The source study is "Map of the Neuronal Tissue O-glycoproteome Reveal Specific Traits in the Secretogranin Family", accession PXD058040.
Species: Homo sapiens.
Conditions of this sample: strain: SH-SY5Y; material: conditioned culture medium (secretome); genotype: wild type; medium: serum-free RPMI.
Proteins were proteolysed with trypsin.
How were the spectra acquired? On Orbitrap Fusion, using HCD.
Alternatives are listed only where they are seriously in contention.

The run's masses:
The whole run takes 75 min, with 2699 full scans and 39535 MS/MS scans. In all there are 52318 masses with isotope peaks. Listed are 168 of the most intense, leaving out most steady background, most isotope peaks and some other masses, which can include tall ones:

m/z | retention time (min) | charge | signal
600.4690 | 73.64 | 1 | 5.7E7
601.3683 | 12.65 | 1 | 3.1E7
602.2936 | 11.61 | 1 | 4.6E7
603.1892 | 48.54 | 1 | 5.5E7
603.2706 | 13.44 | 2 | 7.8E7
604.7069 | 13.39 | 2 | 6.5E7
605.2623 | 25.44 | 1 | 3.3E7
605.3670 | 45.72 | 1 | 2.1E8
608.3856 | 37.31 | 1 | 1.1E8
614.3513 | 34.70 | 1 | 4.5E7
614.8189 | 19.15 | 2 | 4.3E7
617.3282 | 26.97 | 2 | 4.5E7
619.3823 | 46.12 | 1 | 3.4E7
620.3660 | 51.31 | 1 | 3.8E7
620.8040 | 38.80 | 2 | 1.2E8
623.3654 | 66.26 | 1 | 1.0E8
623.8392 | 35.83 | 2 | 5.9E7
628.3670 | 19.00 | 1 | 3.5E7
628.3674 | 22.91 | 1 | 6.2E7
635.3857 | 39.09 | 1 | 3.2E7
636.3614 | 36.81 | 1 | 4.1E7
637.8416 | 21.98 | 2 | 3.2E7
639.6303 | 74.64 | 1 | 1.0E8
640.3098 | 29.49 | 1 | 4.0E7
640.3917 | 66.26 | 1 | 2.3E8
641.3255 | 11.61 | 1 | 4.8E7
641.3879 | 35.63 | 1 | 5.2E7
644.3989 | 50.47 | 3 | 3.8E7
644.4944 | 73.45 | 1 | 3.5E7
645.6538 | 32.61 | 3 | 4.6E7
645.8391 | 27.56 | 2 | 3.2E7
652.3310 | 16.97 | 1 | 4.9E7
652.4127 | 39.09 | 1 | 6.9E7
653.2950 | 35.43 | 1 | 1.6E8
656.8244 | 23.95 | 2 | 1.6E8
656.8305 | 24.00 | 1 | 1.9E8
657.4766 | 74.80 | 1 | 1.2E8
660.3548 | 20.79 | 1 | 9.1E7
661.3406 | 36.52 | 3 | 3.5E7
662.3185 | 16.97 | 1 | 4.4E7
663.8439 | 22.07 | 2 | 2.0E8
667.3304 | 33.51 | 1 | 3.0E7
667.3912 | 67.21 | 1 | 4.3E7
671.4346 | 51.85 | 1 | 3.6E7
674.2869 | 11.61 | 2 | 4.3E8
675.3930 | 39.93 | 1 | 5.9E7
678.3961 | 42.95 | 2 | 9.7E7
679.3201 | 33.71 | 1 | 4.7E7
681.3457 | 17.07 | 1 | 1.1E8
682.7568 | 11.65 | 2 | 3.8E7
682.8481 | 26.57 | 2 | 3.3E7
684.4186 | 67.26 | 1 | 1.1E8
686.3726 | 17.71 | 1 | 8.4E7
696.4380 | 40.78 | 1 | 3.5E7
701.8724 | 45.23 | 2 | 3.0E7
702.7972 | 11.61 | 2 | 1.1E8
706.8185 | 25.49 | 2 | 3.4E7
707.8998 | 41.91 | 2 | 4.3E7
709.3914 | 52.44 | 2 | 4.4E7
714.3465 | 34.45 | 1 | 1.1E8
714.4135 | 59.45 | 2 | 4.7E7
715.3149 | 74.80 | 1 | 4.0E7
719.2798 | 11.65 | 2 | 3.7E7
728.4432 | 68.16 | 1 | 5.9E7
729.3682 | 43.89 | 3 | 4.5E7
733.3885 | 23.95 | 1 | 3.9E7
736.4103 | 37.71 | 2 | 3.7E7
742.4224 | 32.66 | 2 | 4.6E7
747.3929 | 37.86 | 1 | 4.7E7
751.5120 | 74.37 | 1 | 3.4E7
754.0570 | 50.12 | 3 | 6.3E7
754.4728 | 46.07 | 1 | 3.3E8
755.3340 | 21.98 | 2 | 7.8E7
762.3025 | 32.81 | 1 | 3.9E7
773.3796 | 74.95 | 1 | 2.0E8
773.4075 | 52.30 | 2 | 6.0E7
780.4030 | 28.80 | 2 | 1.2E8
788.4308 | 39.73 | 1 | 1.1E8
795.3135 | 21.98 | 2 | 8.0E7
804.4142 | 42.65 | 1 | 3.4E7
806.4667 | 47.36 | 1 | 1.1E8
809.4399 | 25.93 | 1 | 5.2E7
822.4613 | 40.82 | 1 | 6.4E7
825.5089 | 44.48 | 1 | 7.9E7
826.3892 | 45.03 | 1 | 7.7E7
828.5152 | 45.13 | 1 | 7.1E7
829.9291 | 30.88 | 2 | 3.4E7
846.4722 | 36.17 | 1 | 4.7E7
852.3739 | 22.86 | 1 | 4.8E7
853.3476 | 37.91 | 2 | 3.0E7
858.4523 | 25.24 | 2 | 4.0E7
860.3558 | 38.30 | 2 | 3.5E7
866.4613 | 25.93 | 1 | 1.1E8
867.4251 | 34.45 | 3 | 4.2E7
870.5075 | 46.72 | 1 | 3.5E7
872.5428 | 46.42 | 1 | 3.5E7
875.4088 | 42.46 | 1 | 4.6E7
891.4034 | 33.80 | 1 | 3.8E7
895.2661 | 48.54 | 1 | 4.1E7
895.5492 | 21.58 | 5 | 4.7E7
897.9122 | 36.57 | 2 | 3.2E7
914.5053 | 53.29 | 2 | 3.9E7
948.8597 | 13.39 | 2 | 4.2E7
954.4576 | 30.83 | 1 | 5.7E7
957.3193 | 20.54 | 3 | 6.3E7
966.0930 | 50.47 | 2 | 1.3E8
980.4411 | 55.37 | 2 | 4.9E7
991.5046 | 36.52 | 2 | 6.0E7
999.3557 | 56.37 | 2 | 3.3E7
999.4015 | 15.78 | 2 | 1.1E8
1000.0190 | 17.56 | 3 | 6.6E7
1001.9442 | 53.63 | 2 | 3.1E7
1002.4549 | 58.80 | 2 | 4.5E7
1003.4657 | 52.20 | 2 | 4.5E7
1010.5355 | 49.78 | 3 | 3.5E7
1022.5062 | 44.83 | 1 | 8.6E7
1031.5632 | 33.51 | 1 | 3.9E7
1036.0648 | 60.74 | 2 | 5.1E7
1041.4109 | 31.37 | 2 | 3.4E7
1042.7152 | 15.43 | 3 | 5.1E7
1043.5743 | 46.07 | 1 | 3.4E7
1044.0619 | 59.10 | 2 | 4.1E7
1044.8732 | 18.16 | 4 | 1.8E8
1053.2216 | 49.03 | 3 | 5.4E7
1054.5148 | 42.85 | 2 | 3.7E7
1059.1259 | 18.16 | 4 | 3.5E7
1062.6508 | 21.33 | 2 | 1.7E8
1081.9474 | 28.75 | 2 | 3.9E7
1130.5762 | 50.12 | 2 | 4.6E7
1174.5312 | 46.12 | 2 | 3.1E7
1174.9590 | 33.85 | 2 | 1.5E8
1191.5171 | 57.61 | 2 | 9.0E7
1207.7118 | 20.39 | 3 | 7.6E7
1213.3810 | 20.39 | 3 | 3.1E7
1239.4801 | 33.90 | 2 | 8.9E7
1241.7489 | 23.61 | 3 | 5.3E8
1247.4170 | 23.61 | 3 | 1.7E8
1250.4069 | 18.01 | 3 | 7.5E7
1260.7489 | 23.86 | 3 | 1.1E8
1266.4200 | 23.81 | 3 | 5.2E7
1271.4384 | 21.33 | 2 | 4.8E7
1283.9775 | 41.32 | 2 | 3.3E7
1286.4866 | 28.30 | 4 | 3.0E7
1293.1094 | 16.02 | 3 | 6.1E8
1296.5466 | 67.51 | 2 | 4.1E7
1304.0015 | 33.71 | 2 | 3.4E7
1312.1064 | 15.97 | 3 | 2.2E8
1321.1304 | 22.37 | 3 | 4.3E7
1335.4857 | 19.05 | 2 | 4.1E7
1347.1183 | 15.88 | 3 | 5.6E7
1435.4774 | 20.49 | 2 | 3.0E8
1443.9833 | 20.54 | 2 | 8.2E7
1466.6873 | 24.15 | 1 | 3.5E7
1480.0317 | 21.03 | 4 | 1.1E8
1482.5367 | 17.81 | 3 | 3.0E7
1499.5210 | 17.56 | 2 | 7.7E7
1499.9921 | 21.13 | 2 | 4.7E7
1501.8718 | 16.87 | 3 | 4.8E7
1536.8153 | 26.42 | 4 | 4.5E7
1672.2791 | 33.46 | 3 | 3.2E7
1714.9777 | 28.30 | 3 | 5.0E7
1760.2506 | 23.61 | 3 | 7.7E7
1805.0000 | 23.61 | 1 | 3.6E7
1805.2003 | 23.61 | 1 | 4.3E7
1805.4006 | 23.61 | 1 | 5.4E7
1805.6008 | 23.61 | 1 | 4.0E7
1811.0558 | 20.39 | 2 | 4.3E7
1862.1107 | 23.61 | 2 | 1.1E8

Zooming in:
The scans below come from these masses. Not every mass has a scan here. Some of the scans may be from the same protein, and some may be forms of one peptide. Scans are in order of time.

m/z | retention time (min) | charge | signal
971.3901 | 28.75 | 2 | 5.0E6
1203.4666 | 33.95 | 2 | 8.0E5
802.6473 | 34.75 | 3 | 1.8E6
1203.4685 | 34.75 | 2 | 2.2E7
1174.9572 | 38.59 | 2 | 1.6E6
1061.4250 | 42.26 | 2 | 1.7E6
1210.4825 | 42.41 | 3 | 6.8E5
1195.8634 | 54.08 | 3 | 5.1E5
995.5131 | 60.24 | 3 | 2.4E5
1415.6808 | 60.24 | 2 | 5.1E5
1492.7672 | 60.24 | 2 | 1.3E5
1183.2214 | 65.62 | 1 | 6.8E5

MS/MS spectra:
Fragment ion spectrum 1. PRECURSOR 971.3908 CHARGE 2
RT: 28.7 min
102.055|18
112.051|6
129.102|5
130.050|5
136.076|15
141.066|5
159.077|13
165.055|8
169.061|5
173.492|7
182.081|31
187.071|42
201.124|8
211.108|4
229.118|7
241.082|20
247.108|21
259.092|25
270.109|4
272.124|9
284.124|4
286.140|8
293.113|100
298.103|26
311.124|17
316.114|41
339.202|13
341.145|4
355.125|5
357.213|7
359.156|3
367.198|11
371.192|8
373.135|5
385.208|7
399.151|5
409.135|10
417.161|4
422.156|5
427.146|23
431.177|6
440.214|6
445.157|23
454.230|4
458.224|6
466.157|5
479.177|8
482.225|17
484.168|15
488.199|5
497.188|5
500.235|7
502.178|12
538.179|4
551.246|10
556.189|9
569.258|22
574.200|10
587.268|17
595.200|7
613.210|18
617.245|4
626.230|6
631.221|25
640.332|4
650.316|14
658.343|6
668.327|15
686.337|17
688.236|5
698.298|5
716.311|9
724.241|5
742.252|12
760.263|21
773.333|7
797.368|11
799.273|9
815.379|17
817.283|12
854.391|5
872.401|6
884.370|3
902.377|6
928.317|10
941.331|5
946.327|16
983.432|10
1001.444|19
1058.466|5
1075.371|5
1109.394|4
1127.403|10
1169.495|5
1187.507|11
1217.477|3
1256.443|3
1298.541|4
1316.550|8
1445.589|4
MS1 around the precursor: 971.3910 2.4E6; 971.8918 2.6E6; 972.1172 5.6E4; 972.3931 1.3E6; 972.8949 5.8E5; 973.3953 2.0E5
Best hit: EVGVDSVEGEGEEEGEEY
Match probability: 99%
Other candidates: nothing close
Source protein: Tubulin alpha-1A chain (TUBA1A, Q71U36) (or a close relative)
Fragment annotation: 102.055: a(1); 136.076: immonium Y; 159.077: internal-EG-CO; 169.061: internal-EG-H2O; 182.081: y(1); 187.071: internal-EG; 201.124: a(2); 211.108: b(2)-H2O; 229.118: b(2); 241.082: internal-EE-H2O; 259.092: internal-EE; 272.124: internal-GVD; 286.140: b(3); 293.113: y(2)-H2O; 298.103: internal-EGE-H2O; 311.124: y(2); 316.114: internal-EGE; 357.213: a(4); 359.156: internal-GVDS; 367.198: b(4)-H2O; 371.192: internal-VGVD; 373.135: internal-EGEG; 385.208: b(4); 422.156: y(3)-H2O; 431.177: internal-DSVE; 445.157: internal-EGEE; 479.177: y(4)-H2O; 482.225: b(5)-H2O; 497.188: y(4); 500.235: b(5); 569.258: b(6)-H2O; 587.268: b(6); 626.230: y(5); 658.343: a(7); 668.327: b(7)-H2O; 686.337: b(7); 797.368: b(8)-H2O; 815.379: b(8); 854.391: b(9)-H2O; 872.401: b(9); 941.331: y(8); 983.432: b(10)-H2O; 1001.444: b(10); 1058.466: b(11); 1109.394: y(10)-H2O; 1127.403: y(10); 1169.495: b(12)-H2O; 1187.507: b(12); 1256.443: y(11); 1298.541: b(13)-H2O; 1316.550: b(13); 1445.589: b(14)

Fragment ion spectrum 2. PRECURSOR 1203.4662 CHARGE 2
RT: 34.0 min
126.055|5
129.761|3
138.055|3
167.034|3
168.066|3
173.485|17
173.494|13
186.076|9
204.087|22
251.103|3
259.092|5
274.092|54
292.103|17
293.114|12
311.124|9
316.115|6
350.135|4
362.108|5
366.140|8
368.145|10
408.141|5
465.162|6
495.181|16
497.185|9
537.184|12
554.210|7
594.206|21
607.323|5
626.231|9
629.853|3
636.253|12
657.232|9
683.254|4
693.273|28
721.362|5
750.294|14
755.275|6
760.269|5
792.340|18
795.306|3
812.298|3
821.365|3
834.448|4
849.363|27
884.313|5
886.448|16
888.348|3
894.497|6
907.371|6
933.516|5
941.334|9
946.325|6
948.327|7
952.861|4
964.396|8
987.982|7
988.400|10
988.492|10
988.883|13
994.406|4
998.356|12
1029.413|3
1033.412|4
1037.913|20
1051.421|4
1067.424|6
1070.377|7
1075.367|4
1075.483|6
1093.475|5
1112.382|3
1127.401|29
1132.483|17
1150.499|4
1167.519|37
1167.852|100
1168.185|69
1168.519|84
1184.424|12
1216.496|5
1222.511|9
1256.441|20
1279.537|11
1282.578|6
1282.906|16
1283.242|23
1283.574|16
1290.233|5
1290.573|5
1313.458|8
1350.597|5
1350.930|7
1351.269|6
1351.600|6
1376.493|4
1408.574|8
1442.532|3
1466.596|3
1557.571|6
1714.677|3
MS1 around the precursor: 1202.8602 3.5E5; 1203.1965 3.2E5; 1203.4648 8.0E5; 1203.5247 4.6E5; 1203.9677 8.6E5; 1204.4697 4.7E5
Relative to scan 1, the neutral mass is about 464.15 Da heavier. Shared peaks include scan 1's y(2), y(4), y(5), y(8), y(10) and y(11). Moved by the same mass: that scan's b(2) to 693.273 (b(5) here), b(3) to 750.294 (b(6) here), b(4) to 849.363 (b(7) here), b(5) to 964.396 (b(8) here), b(6) to 1051.421 (b(9) here).
Best hit: (+57.02)-DYEEVGVDSVEGEGEEEGEEY
Match probability: 55%
Other candidates: DYE(+57.02)EVGVDSVEGEGEEEGEEY, probability 5%; DYEE(+57.02)VGVDSVEGEGEEEGEEY, probability 5%; D(+57.02)YEEVGVDSVEGEGEEEGEEY, probability 5%; another sequence or form, probability 30%
The doubt is over which residue is modified.
Source protein: Tubulin alpha-1A chain (TUBA1A, Q71U36) (or a close relative), if the peptide is right
Fragment annotation, assuming the first: 293.114: y(2)-H2O; 311.124: y(2); 316.115: internal-EGE; 465.162: b(3); 497.185: y(4); 594.206: b(4); 626.231: y(5); 693.273: b(5); 750.294: b(6); 755.275: y(6); 821.365: a(7); 849.363: b(7); 884.313: y(7); 941.334: y(8); 964.396: b(8); 1033.412: b(9)-H2O; 1051.421: b(9); 1070.377: y(9); 1127.401: y(10); 1132.483: b(10)-H2O; 1150.499: b(10); 1256.441: y(11); 1279.537: b(11); 1442.532: y(13); 1557.571: y(14)

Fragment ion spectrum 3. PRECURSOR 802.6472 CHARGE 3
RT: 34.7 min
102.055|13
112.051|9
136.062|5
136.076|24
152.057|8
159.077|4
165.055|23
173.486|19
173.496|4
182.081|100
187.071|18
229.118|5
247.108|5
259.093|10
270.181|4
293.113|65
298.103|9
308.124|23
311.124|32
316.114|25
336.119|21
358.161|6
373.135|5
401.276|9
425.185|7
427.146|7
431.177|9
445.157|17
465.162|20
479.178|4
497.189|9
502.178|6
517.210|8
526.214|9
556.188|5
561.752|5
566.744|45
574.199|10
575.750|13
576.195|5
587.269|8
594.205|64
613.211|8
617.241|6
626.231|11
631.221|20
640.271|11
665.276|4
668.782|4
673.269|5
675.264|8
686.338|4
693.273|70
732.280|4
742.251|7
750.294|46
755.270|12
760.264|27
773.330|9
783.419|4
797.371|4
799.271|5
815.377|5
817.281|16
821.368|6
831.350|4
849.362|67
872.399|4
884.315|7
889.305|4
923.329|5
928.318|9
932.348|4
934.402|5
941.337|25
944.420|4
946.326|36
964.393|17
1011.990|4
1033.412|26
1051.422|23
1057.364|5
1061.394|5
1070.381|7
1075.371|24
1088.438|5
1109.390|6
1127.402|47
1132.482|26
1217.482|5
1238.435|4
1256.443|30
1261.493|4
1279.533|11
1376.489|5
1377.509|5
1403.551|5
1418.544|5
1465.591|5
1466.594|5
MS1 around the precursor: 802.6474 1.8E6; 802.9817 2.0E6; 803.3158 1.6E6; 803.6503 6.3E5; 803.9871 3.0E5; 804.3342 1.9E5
Best hit: D(+57.02)YEEVGVDSVEGEGEEEGEEY
Match probability: 25%
Other candidates: (+57.02)-DYEEVGVDSVEGEGEEEGEEY, probability 25%; another sequence or form, probability 50%
The doubt is over which residue is modified.
Source protein: Tubulin alpha-1A chain (TUBA1A, Q71U36) (or a close relative), if the peptide is right
Fragment annotation, assuming the first: 102.055: immonium E; 136.076: immonium Y; 159.077: internal-EG-CO; 182.081: y(1); 187.071: internal-EG; 229.118: internal-EV; 259.093: internal-EE; 293.113: y(2)-H2O; 298.103: internal-EGE-H2O; 308.124: a(2); 311.124: y(2); 316.114: internal-EGE; 336.119: b(2); 358.161: internal-EEV; 373.135: internal-EGEG; 431.177: internal-DSVE; 445.157: internal-EGEE; 465.162: b(3); 479.178: y(4)-H2O; 497.189: y(4); 576.195: b(4)-H2O; 594.205: b(4); 626.231: y(5); 665.276: a(5); 675.264: b(5)-H2O; 693.273: b(5); 732.280: b(6)-H2O; 750.294: b(6); 755.270: y(6); 821.368: a(7); 831.350: b(7)-H2O; 849.362: b(7); 884.315: y(7); 923.329: y(8)-H2O; 941.337: y(8); 964.393: b(8); 1033.412: b(9)-H2O; 1051.422: b(9); 1070.381: y(9); 1109.390: y(10)-H2O; 1127.402: y(10); 1132.482: b(10)-H2O; 1238.435: y(11)-H2O; 1256.443: y(11); 1279.533: b(11); 1465.591: b(13); 1466.594: b(13) isotope

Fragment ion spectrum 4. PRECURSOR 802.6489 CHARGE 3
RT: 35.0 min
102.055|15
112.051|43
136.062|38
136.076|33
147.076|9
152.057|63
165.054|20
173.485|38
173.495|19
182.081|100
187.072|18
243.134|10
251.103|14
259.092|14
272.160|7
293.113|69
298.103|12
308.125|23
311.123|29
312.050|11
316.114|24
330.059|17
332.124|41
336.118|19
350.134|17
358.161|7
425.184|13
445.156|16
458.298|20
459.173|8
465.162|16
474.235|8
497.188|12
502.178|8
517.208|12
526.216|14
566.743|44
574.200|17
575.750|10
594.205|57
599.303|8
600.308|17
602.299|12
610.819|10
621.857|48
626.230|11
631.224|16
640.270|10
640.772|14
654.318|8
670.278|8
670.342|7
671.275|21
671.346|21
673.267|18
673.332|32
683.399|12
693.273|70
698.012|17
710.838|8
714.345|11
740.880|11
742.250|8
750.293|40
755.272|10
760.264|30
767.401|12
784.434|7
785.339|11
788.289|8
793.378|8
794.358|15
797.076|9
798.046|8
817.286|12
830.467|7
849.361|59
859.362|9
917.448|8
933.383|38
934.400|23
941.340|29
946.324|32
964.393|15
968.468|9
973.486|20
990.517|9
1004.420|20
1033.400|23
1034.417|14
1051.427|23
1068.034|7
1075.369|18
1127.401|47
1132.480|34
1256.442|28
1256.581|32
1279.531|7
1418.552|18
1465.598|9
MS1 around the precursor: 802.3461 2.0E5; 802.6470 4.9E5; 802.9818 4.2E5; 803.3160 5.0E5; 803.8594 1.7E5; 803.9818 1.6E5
Best hit: (+57.02)-DYEEVGVDSVEGEGEEEGEEY
Match probability: 35%
Other candidates: D(+57.02)YEEVGVDSVEGEGEEEGEEY, probability 20%; another sequence or form, probability 45%
The doubt is over which residue is modified.
Source protein: Tubulin alpha-1A chain (TUBA1A, Q71U36) (or a close relative), if the peptide is right
Fragment annotation, assuming the first: 102.055: immonium E; 136.076: immonium Y; 182.081: y(1); 293.113: y(2)-H2O; 298.103: internal-EGE-H2O; 308.125: a(2); 311.123: y(2); 316.114: internal-EGE; 336.118: b(2); 358.161: internal-EEV; 445.156: internal-EGEE; 465.162: b(3); 497.188: y(4); 594.205: b(4); 626.230: y(5); 693.273: b(5); 750.293: b(6); 755.272: y(6); 849.361: b(7); 941.340: y(8); 964.393: b(8); 1051.427: b(9); 1127.401: y(10); 1132.480: b(10)-H2O; 1256.442: y(11); 1279.531: b(11); 1465.598: b(13)

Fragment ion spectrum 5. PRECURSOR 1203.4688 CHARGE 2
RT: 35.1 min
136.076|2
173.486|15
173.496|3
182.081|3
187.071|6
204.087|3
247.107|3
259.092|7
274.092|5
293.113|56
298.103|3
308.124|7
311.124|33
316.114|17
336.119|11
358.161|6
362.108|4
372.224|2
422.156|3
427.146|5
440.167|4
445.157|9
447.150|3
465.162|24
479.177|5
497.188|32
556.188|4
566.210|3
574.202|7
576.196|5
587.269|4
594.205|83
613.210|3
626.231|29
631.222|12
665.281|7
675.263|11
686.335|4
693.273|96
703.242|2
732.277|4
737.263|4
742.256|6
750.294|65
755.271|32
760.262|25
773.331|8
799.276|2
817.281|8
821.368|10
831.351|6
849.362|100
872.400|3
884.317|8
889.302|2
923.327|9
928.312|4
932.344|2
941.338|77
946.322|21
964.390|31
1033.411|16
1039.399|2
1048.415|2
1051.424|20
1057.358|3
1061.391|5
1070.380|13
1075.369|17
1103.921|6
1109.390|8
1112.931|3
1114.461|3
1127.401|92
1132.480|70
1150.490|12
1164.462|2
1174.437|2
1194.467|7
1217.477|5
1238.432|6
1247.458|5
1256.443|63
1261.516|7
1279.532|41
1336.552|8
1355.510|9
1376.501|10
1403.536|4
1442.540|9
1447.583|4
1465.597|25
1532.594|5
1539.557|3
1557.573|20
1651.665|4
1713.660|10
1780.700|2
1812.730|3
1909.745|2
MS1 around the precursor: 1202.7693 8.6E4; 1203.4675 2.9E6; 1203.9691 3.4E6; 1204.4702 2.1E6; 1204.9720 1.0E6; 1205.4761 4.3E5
Best hit: D(+57.02)YEEVGVDSVEGEGEEEGEEY
Match probability: 40%
Other candidates: (+57.02)-DYEEVGVDSVEGEGEEEGEEY, probability 5%; another sequence or form, probability 55%
The doubt is over which residue is modified.
Source protein: Tubulin alpha-1A chain (TUBA1A, Q71U36) (or a close relative), if the peptide is right
Fragment annotation, assuming the first: 136.076: immonium Y; 182.081: y(1); 187.071: internal-EG; 259.092: internal-EE; 293.113: y(2)-H2O; 298.103: internal-EGE-H2O; 308.124: a(2); 311.124: y(2); 316.114: internal-EGE; 336.119: b(2); 358.161: internal-EEV; 422.156: y(3)-H2O; 440.167: y(3); 445.157: internal-EGEE; 447.150: b(3)-H2O; 465.162: b(3); 479.177: y(4)-H2O; 497.188: y(4); 566.210: a(4); 576.196: b(4)-H2O; 594.205: b(4); 626.231: y(5); 665.281: a(5); 675.263: b(5)-H2O; 693.273: b(5); 732.277: b(6)-H2O; 737.263: y(6)-H2O; 750.294: b(6); 755.271: y(6); 821.368: a(7); 831.351: b(7)-H2O; 849.362: b(7); 884.317: y(7); 923.327: y(8)-H2O; 941.338: y(8); 964.390: b(8); 1033.411: b(9)-H2O; 1051.424: b(9); 1070.380: y(9); 1109.390: y(10)-H2O; 1127.401: y(10); 1132.480: b(10)-H2O; 1150.490: b(10); 1194.467: parent-H2O^2+; 1238.432: y(11)-H2O; 1256.443: y(11); 1261.516: b(11)-H2O; 1279.532: b(11); 1336.552: b(12); 1355.510: y(12); 1442.540: y(13); 1447.583: b(13)-H2O; 1465.597: b(13); 1539.557: y(14)-H2O; 1557.573: y(14); 1651.665: b(15); 1713.660: y(16); 1780.700: b(16); 1812.730: y(17); 1909.745: b(17)

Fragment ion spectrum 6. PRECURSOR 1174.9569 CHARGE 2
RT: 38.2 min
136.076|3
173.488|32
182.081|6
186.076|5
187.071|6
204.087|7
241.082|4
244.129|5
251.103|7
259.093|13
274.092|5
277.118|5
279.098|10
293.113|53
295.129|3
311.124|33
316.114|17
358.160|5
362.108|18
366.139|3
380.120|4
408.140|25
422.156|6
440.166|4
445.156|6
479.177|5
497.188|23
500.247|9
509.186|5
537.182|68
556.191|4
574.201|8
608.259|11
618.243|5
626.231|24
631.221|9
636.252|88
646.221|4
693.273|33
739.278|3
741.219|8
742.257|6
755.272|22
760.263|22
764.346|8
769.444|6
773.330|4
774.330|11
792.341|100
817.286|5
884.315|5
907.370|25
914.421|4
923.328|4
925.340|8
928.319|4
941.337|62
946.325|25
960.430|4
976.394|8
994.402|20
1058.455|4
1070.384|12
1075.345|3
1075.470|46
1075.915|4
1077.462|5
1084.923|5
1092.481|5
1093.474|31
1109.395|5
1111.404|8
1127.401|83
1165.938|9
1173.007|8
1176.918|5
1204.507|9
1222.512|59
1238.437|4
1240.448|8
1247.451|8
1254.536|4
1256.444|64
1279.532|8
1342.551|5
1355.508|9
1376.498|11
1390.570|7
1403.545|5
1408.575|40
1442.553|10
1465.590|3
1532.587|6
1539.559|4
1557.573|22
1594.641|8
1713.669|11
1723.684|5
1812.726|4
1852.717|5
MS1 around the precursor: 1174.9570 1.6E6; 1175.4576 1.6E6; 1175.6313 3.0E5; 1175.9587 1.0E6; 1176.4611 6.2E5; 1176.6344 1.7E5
Compared with scan 1, this peptide measures about 407.13 Da heavier. Shared peaks include that scan's y(1), y(2), y(4), y(5), y(8), y(10) and y(11). Shifted by that mass: that scan's b(2) to 636.252 (b(5) here), b(3) to 693.273 (b(6) here), b(4) to 792.341 (b(7) here), b(5) to 907.370 (b(8) here), b(6) to 994.402 (b(9) here).
Best hit: DYEEVGVDSVEGEGEEEGEEY
Match probability: 99%
Other candidates: nothing close
Source protein: Tubulin alpha-1A chain (TUBA1A, Q71U36) (or a close relative)
Fragment annotation: 136.076: immonium Y; 182.081: y(1); 187.071: internal-EG; 241.082: internal-EE-H2O; 251.103: a(2); 259.093: internal-EE; 279.098: b(2); 293.113: y(2)-H2O; 311.124: y(2); 316.114: internal-EGE; 358.160: internal-EEV; 408.140: b(3); 422.156: y(3)-H2O; 440.166: y(3); 445.156: internal-EGEE; 479.177: y(4)-H2O; 497.188: y(4); 509.186: a(4); 537.182: b(4); 608.259: a(5); 618.243: b(5)-H2O; 626.231: y(5); 636.252: b(5); 693.273: b(6); 755.272: y(6); 764.346: a(7); 774.330: b(7)-H2O; 792.341: b(7); 884.315: y(7); 907.370: b(8); 923.328: y(8)-H2O; 941.337: y(8); 976.394: b(9)-H2O; 994.402: b(9); 1070.384: y(9); 1093.474: b(10); 1109.395: y(10)-H2O; 1127.401: y(10); 1204.507: b(11)-H2O; 1222.512: b(11); 1238.437: y(11)-H2O; 1256.444: y(11); 1279.532: b(12); 1355.508: y(12); 1390.570: b(13)-H2O; 1408.575: b(13); 1442.553: y(13); 1465.590: b(14); 1539.559: y(14)-H2O; 1557.573: y(14); 1594.641: b(15); 1713.669: y(16); 1723.684: b(16); 1812.726: y(17); 1852.717: b(17)

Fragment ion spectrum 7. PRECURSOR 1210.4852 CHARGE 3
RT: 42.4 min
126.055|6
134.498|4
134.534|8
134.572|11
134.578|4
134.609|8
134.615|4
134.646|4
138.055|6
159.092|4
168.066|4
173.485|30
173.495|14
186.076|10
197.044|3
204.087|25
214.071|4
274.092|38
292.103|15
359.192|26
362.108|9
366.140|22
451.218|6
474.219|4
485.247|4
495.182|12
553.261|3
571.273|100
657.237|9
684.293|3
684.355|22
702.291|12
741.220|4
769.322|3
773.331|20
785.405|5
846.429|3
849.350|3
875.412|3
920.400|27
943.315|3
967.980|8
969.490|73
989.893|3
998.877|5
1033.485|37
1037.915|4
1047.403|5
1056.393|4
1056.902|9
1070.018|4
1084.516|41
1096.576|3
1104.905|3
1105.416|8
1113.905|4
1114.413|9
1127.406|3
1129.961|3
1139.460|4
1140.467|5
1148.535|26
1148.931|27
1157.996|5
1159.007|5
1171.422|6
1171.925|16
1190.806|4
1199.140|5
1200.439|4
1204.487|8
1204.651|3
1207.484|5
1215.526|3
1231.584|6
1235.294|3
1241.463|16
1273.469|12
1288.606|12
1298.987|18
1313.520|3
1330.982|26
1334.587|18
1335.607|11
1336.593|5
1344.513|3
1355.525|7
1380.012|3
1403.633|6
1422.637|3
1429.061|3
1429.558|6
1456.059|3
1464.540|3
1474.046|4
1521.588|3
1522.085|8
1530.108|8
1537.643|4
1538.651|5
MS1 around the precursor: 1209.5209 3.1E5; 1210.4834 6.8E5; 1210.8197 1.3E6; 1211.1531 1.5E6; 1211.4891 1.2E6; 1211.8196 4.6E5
Best hit: AKDEEEAFLDWSDDDDDDDDGFDPSTLPDPDK
Match probability: 99%
Other candidates: nothing close
Source protein: Probable ATP-dependent RNA helicase DDX10 (DDX10, Q13206)
Fragment annotation: 159.092: immonium W; 359.192: y(3); 474.219: y(4); 485.247: y(9)^2+; 553.261: y(5)-H2O; 571.273: y(5); 684.355: y(6); 702.291: b(6); 773.331: b(7); 785.405: y(7); 920.400: b(8); 969.490: y(9); 989.893: y(18)^2+; 998.877: b(17)^2+; 1033.485: b(9); 1047.403: y(19)^2+; 1056.393: b(18)^2+; 1084.516: y(10); 1104.905: y(20)^2+; 1113.905: b(19)^2+; 1114.413: b(19)^2+ isotope; 1171.422: b(20)^2+; 1171.925: b(20)^2+ isotope; 1204.487: parent-H2O^3+; 1231.584: y(11); 1241.463: y(22)^2+; 1273.469: b(22)^2+; 1288.606: y(12); 1298.987: y(23)^2+; 1330.982: b(23)^2+; 1334.587: b(11); 1355.525: y(24)^2+; 1403.633: y(13); 1429.061: y(25)^2+; 1429.558: y(25)^2+ isotope; 1456.059: y(26)-NH3^2+; 1464.540: b(26)-H2O^2+; 1521.588: b(27)-NH3^2+; 1522.085: b(27)-NH3^2+ isotope

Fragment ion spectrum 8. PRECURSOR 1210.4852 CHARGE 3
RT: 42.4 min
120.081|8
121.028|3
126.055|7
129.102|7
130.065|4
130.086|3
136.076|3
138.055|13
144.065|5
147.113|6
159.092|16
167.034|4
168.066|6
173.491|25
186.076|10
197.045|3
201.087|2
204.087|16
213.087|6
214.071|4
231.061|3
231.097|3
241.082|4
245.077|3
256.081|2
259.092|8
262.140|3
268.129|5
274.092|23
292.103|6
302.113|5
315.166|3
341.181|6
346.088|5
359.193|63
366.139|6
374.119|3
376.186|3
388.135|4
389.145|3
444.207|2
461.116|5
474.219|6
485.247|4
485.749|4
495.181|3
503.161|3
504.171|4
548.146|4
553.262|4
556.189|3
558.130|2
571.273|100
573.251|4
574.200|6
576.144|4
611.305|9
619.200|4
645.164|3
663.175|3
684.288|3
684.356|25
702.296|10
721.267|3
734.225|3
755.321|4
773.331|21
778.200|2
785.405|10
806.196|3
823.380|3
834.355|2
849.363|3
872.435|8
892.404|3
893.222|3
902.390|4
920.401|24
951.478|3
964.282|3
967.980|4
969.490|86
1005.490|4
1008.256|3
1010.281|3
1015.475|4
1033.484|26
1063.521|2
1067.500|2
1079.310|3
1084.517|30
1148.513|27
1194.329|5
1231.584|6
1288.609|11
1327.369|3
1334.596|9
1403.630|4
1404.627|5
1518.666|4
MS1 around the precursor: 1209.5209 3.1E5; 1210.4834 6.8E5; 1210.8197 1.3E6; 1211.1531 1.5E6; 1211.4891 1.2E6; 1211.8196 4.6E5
The same precursor as scan 7 and at about the same time. The peaks in common include that scan's y(6), y(7), y(9), y(9)^2+, y(10), y(11), y(12) and y(13).
Best hit: AKDEEEAFLDWSDDDDDDDDGFDPSTLPDPDK
Match probability: 99%
Other candidates: nothing close
Source protein: Probable ATP-dependent RNA helicase DDX10 (DDX10, Q13206)
Fragment annotation: 120.081: immonium F; 129.102: y(1)-H2O; 130.086: y(1)-NH3; 147.113: y(1); 159.092: immonium W; 201.087: internal-EA; 213.087: internal-DP; 231.061: internal-DD; 231.097: internal-EE-CO; 241.082: internal-EE-H2O; 245.077: internal-DE; 259.092: internal-EE; 262.140: y(2); 302.113: internal-DW; 315.166: b(3); 341.181: y(3)-H2O; 346.088: internal-DDD; 359.193: y(3); 374.119: internal-DEE; 376.186: internal-FLD; 388.135: internal-EEE; 389.145: internal-DWS; 444.207: b(4); 461.116: internal-DDDD; 474.219: y(4); 485.247: y(9)^2+; 485.749: y(9)^2+ isotope; 503.161: internal-DEEE; 504.171: internal-DWSD; 553.262: y(5)-H2O; 571.273: y(5); 573.251: b(5); 611.305: internal-PSTLPD; 684.288: b(6)-H2O; 684.356: y(6); 702.296: b(6); 755.321: b(7)-H2O; 773.331: b(7); 785.405: y(7); 872.435: y(8); 892.404: a(8); 902.390: b(8)-H2O; 920.401: b(8); 951.478: y(9)-H2O; 969.490: y(9); 1005.490: a(9); 1015.475: b(9)-H2O; 1033.484: b(9); 1084.517: y(10); 1148.513: b(10); 1231.584: y(11); 1288.609: y(12); 1334.596: b(11); 1403.630: y(13); 1404.627: y(13) isotope; 1518.666: y(14)

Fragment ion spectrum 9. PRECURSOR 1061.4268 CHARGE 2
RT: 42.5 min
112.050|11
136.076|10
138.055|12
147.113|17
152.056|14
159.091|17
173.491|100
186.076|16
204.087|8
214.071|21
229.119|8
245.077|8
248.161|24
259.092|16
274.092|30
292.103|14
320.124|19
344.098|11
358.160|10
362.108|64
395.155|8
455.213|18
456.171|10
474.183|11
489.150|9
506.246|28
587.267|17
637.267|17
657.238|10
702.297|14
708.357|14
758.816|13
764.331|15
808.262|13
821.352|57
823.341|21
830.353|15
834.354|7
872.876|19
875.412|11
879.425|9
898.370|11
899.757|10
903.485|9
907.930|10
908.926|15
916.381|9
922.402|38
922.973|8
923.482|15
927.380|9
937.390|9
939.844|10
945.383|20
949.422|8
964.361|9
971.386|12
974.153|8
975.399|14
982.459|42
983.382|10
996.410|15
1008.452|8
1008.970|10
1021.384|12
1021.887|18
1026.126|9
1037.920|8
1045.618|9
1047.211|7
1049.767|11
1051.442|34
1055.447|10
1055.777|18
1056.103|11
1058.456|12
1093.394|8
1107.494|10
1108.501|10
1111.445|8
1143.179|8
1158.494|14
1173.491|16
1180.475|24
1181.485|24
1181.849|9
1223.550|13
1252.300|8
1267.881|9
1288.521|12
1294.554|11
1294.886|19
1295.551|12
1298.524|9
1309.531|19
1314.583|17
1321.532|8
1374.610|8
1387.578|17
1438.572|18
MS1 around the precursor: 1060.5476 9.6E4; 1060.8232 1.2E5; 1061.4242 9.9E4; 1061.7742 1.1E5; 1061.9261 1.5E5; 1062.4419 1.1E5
Best hit: EDPLPQDSFEGVDEDEWD
Match probability: 90%
Other candidates: nothing close
Source protein: Coronin-7 (CORO7, P57737)
Fragment annotation: 159.091: immonium W; 245.077: b(2); 320.124: y(2); 455.213: b(4); 808.262: y(6); 964.361: y(8); 1093.394: y(9); 1158.494: b(10); 1314.583: b(12)

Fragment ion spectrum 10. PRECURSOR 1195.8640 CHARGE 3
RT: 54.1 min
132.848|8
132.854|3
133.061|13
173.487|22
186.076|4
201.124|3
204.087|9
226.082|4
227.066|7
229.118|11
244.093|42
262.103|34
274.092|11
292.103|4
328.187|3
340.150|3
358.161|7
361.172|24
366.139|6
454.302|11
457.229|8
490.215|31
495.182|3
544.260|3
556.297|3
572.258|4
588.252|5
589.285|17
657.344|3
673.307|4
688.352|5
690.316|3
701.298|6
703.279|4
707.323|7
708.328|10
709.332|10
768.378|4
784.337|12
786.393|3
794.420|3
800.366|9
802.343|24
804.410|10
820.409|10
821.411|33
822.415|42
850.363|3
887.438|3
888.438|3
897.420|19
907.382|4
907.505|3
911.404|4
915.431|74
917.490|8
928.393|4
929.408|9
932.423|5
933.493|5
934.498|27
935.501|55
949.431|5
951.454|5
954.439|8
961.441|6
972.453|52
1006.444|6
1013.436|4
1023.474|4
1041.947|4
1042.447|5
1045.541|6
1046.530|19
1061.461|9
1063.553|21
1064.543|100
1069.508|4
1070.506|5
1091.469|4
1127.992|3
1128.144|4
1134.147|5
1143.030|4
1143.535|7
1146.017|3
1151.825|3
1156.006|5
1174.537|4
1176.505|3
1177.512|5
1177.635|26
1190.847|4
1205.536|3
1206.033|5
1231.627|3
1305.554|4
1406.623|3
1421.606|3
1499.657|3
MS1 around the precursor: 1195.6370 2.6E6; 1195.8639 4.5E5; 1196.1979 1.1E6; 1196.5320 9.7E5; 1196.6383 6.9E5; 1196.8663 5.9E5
Best hit: EESLEDVLGPPPDNDDVVNDFDIEDEVVEVEN
Match probability: 90%
Other candidates: nothing close
Source protein: Ubiquitin-like domain-containing CTD phosphatase 1 (UBLCP1, Q8WVY7)
Fragment annotation: 133.061: y(1); 244.093: y(2)-H2O; 262.103: y(2); 328.187: internal-DVL; 340.150: internal-LED-H2O; 358.161: internal-LED; 361.172: y(3); 457.229: internal-LEDV; 490.215: y(4); 572.258: y(5)-NH3; 588.252: b(5); 589.285: y(5); 688.352: y(6); 703.279: b(6); 784.337: b(7)-H2O; 800.366: y(7)-NH3; 802.343: b(7); 887.438: a(8); 888.438: a(8) isotope; 897.420: b(8)-H2O; 915.431: b(8); 932.423: y(8); 954.439: b(9)-H2O; 972.453: b(9); 1061.461: y(9); 1069.508: b(10); 1070.506: b(10) isotope; 1174.537: y(10)

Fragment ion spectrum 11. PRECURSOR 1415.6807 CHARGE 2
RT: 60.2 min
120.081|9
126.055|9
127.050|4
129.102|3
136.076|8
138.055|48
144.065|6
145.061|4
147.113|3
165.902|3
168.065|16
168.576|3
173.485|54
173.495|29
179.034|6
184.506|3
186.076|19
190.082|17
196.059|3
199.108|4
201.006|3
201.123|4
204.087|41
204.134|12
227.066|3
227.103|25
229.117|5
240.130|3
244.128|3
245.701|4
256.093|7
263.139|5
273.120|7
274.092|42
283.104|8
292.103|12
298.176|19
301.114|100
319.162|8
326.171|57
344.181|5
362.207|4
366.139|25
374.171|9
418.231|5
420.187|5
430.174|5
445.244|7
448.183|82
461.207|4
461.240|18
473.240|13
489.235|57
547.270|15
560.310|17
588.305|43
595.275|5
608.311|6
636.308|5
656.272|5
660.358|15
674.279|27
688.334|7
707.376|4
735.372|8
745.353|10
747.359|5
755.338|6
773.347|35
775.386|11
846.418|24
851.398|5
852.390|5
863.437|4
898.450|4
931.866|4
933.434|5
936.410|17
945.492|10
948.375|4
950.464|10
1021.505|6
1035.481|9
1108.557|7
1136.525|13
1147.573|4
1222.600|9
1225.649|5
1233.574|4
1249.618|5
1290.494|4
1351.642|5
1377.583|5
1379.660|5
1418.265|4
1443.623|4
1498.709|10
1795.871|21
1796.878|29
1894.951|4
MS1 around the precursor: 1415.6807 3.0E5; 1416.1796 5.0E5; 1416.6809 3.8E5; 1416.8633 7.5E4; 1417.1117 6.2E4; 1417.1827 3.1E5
Best hit: (+57.02)-DQFPEVYVPTVFENYVADIEVDGK
Match probability: 75%
Other candidates: another sequence or form, probability 25%
Source protein: Transforming protein RhoA (RHOA, P61586), if the peptide is right
Fragment annotation: 120.081: immonium F; 129.102: y(1)-H2O; 136.076: immonium Y; 145.061: a(1); 147.113: y(1); 204.134: y(2); 273.120: a(2); 283.104: b(2)-H2O; 298.176: internal-VPT; 301.114: b(2); 319.162: y(3); 326.171: internal-PEV; 362.207: internal-VYV; 374.171: internal-FPE; 418.231: y(4); 420.187: a(3); 430.174: b(3)-H2O; 445.244: internal-PTVF; 448.183: b(3); 461.240: internal-YVPT; 473.240: internal-FPEV; 489.235: internal-PEVY; 547.270: y(5); 588.305: internal-PEVYV; 656.272: b(5)-H2O; 660.358: y(6); 674.279: b(5); 688.334: internal-PTVFEN; 745.353: a(6); 755.338: b(6)-H2O; 773.347: b(6); 775.386: y(7); 846.418: y(8); 898.450: y(16)^2+; 936.410: b(7); 945.492: y(9); 1035.481: b(8); 1108.557: y(10); 1222.600: y(11); 1233.574: b(10); 1351.642: y(12); 1498.709: y(13); 1795.871: y(16); 1796.878: y(16) isotope; 1894.951: y(17)

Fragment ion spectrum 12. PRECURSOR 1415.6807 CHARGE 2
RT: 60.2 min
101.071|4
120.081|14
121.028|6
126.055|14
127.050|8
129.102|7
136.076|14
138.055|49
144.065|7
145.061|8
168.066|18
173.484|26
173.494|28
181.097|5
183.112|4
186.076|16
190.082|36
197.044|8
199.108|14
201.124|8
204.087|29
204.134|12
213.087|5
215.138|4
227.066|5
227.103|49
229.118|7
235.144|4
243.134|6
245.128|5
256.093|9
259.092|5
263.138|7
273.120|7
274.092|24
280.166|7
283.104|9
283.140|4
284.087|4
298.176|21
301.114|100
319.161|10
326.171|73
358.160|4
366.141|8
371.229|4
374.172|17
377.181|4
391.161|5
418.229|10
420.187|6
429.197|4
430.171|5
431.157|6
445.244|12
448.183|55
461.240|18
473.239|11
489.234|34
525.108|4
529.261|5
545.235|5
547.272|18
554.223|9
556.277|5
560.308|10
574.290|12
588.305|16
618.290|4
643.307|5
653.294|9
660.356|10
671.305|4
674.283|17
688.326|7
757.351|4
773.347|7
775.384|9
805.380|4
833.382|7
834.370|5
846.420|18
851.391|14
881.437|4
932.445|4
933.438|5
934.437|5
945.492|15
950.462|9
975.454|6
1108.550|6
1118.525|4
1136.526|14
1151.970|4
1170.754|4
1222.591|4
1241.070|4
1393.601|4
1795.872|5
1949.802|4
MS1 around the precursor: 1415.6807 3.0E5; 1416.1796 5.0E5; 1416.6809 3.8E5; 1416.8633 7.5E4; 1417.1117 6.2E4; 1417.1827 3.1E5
Best hit: (+57.02)-DQFPEVYVPTVFENYVADIEVDGK
Match probability: 70%
Other candidates: another sequence or form, probability 30%
Source protein: Transforming protein RhoA (RHOA, P61586), if the peptide is right
Fragment annotation: 101.071: immonium Q; 120.081: immonium F; 129.102: y(1)-H2O; 136.076: immonium Y; 145.061: a(1); 204.134: y(2); 273.120: a(2); 280.166: internal-VPT-H2O; 283.104: b(2)-H2O; 284.087: b(2)-NH3; 298.176: internal-VPT; 301.114: b(2); 319.161: y(3); 326.171: internal-PEV; 358.160: internal-DIE; 374.172: internal-FPE; 377.181: internal-NYV; 391.161: internal-FEN; 418.229: y(4); 420.187: a(3); 429.197: internal-ADIE; 430.171: b(3)-H2O; 431.157: b(3)-NH3; 445.244: internal-PTVF; 448.183: b(3); 461.240: internal-YVPT; 473.239: internal-FPEV; 489.234: internal-PEVY; 529.261: y(5)-H2O; 545.235: b(4); 547.272: y(5); 554.223: internal-FENY; 574.290: internal-PTVFE; 588.305: internal-PEVYV; 660.356: y(6); 674.283: b(5); 688.326: internal-PTVFEN; 773.347: b(6); 775.384: y(7); 846.420: y(8); 945.492: y(9); 1108.550: y(10); 1222.591: y(11); 1795.872: y(16)

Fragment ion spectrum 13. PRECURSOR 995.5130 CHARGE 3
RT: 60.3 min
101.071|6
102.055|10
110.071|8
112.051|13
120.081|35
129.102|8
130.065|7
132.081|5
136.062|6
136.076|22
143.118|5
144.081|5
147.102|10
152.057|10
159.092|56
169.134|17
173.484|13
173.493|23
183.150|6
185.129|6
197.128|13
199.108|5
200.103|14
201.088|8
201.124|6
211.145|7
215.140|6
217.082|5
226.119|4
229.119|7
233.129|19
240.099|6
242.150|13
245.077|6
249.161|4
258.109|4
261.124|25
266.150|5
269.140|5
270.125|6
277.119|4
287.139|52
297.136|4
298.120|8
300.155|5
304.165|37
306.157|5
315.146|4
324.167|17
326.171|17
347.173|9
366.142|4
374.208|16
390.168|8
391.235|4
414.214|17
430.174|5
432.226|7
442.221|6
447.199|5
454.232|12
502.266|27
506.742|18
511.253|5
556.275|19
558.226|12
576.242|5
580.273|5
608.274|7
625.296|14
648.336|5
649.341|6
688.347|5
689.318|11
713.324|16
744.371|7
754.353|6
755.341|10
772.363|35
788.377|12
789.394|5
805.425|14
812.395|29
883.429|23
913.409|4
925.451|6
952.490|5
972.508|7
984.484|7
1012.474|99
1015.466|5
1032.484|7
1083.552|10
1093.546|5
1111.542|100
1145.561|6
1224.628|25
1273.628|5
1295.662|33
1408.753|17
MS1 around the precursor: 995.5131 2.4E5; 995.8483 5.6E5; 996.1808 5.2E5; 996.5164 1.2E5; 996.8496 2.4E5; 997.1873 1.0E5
Best hit: SVHPYEVAEVIALPVEQGNFPYLQWV
Match probability: 99%
Other candidates: nothing close
Source protein: Protein CutA (CUTA, O60888)
Fragment annotation: 101.071: immonium Q; 102.055: immonium E; 110.071: immonium H; 120.081: immonium F; 136.076: immonium Y; 159.092: immonium W; 169.134: internal-PV-CO; 183.150: internal-LP-CO; 185.129: internal-IA; 197.128: internal-PV; 201.088: internal-AE; 201.124: internal-EV-CO; 211.145: internal-LP; 229.119: internal-EV; 233.129: internal-PY-CO; 240.099: internal-EQ-H2O; 242.150: internal-LQ; 258.109: internal-EQ; 261.124: internal-PY; 300.155: internal-EVA; 304.165: y(2); 306.157: b(3)-H2O; 315.146: internal-QW; 324.167: b(3); 326.171: internal-PVE; 374.208: internal-PYL; 390.168: internal-PYE; 414.214: y(3)-H2O; 432.226: y(3); 442.221: b(8)^2+; 447.199: internal-QGNF; 454.232: internal-PVEQ; 502.266: internal-PYLQ; 506.742: b(9)^2+; 511.253: internal-PVEQG; 556.275: b(10)^2+; 625.296: internal-PVEQGN; 648.336: b(12)^2+; 688.347: internal-PYLQW; 689.318: internal-PYEVAE; 713.324: b(6); 805.425: y(6); 812.395: b(7); 883.429: b(8); 952.490: y(7); 984.484: a(9); 1012.474: b(9); 1083.552: a(10); 1111.542: b(10); 1224.628: b(11); 1295.662: b(12); 1408.753: b(13)

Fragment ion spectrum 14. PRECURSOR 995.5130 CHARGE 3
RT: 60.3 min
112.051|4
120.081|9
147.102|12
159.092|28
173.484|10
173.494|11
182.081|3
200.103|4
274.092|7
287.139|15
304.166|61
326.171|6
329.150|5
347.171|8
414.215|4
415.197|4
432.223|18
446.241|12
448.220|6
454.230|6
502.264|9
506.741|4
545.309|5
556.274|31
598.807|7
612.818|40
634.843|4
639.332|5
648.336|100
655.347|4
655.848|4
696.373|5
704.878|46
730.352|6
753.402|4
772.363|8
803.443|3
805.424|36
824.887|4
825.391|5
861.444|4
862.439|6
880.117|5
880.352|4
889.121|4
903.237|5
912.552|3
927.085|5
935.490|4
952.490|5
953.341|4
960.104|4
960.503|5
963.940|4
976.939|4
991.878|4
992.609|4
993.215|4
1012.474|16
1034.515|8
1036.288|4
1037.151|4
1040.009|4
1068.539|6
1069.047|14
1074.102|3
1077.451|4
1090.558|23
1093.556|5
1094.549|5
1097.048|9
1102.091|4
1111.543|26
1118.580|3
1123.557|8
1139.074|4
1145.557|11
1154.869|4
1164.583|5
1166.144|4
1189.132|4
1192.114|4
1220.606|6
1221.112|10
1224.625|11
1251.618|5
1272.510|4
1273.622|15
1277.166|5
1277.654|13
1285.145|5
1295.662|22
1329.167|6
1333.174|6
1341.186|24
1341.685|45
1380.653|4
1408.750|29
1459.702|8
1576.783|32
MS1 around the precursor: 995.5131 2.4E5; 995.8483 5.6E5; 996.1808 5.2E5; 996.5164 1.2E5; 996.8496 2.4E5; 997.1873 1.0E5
The same precursor as scan 13 and at about the same time. The peaks in common include scan 13's b(11), b(12), b(12)^2+, b(13), y(2), y(3), y(6) and y(7).
Best hit: SVHPYEVAEVIALPVEQGNFPYLQWV
Match probability: 99%
Other candidates: nothing close
Source protein: Protein CutA (CUTA, O60888)
Fragment annotation: 120.081: immonium F; 159.092: immonium W; 304.166: y(2); 326.171: internal-PVE; 414.215: y(3)-H2O; 415.197: y(3)-NH3; 432.223: y(3); 454.230: internal-PVEQ; 502.264: internal-PYLQ; 506.741: b(9)^2+; 545.309: y(4); 556.274: b(10)^2+; 612.818: b(11)^2+; 639.332: b(12)-H2O^2+; 648.336: b(12)^2+; 704.878: b(13)^2+; 753.402: b(14)^2+; 805.424: y(6); 952.490: y(7); 1012.474: b(9); 1090.558: b(20)^2+; 1111.543: b(10); 1123.557: y(9); 1139.074: b(21)^2+; 1220.606: b(22)^2+; 1221.112: b(22)^2+ isotope; 1224.625: b(11); 1251.618: y(10); 1277.166: b(23)^2+; 1277.654: b(12)-H2O; 1295.662: b(12); 1341.186: b(24)^2+; 1341.685: b(24)^2+ isotope; 1380.653: y(11); 1408.750: b(13); 1576.783: y(13)

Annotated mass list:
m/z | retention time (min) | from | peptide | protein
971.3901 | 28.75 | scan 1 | EVGVDSVEGEGEEEGEEY | TUBA1A (or a close relative)
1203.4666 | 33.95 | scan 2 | (+57.02)-DYEEVGVDSVEGEGEEEGEEY (uncertain) | TUBA1A (or a close relative), if the peptide is right
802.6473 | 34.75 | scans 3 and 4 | (+57.02)-DYEEVGVDSVEGEGEEEGEEY (only a guess) | TUBA1A (or a close relative), if the peptide is right
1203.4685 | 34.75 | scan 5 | D(+57.02)YEEVGVDSVEGEGEEEGEEY (only a guess) | TUBA1A (or a close relative), if the peptide is right
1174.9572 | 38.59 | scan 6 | DYEEVGVDSVEGEGEEEGEEY | TUBA1A (or a close relative)
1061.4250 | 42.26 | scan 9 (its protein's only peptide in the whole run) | EDPLPQDSFEGVDEDEWD | CORO7 (rests on one peptide)
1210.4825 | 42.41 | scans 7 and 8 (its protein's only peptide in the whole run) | AKDEEEAFLDWSDDDDDDDDGFDPSTLPDPDK | DDX10 (rests on one peptide)
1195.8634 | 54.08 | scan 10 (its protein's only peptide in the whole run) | EESLEDVLGPPPDNDDVVNDFDIEDEVVEVEN | UBLCP1 (rests on one peptide)
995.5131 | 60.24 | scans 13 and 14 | SVHPYEVAEVIALPVEQGNFPYLQWV | CUTA
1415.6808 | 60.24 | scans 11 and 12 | (+57.02)-DQFPEVYVPTVFENYVADIEVDGK (uncertain) | RHOA, if the peptide is right
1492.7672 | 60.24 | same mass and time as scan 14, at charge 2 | SVHPYEVAEVIALPVEQGNFPYLQWV | CUTA
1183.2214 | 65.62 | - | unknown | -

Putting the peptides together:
- Scans 1 and 6: 2 peptides of Tubulin alpha-1A chain (TUBA1A, Q71U36). These scans cover residues 431-451 of its 451 residues. Each could also come from a close relative. Scans 2, 3, 4 and 5 may belong here too.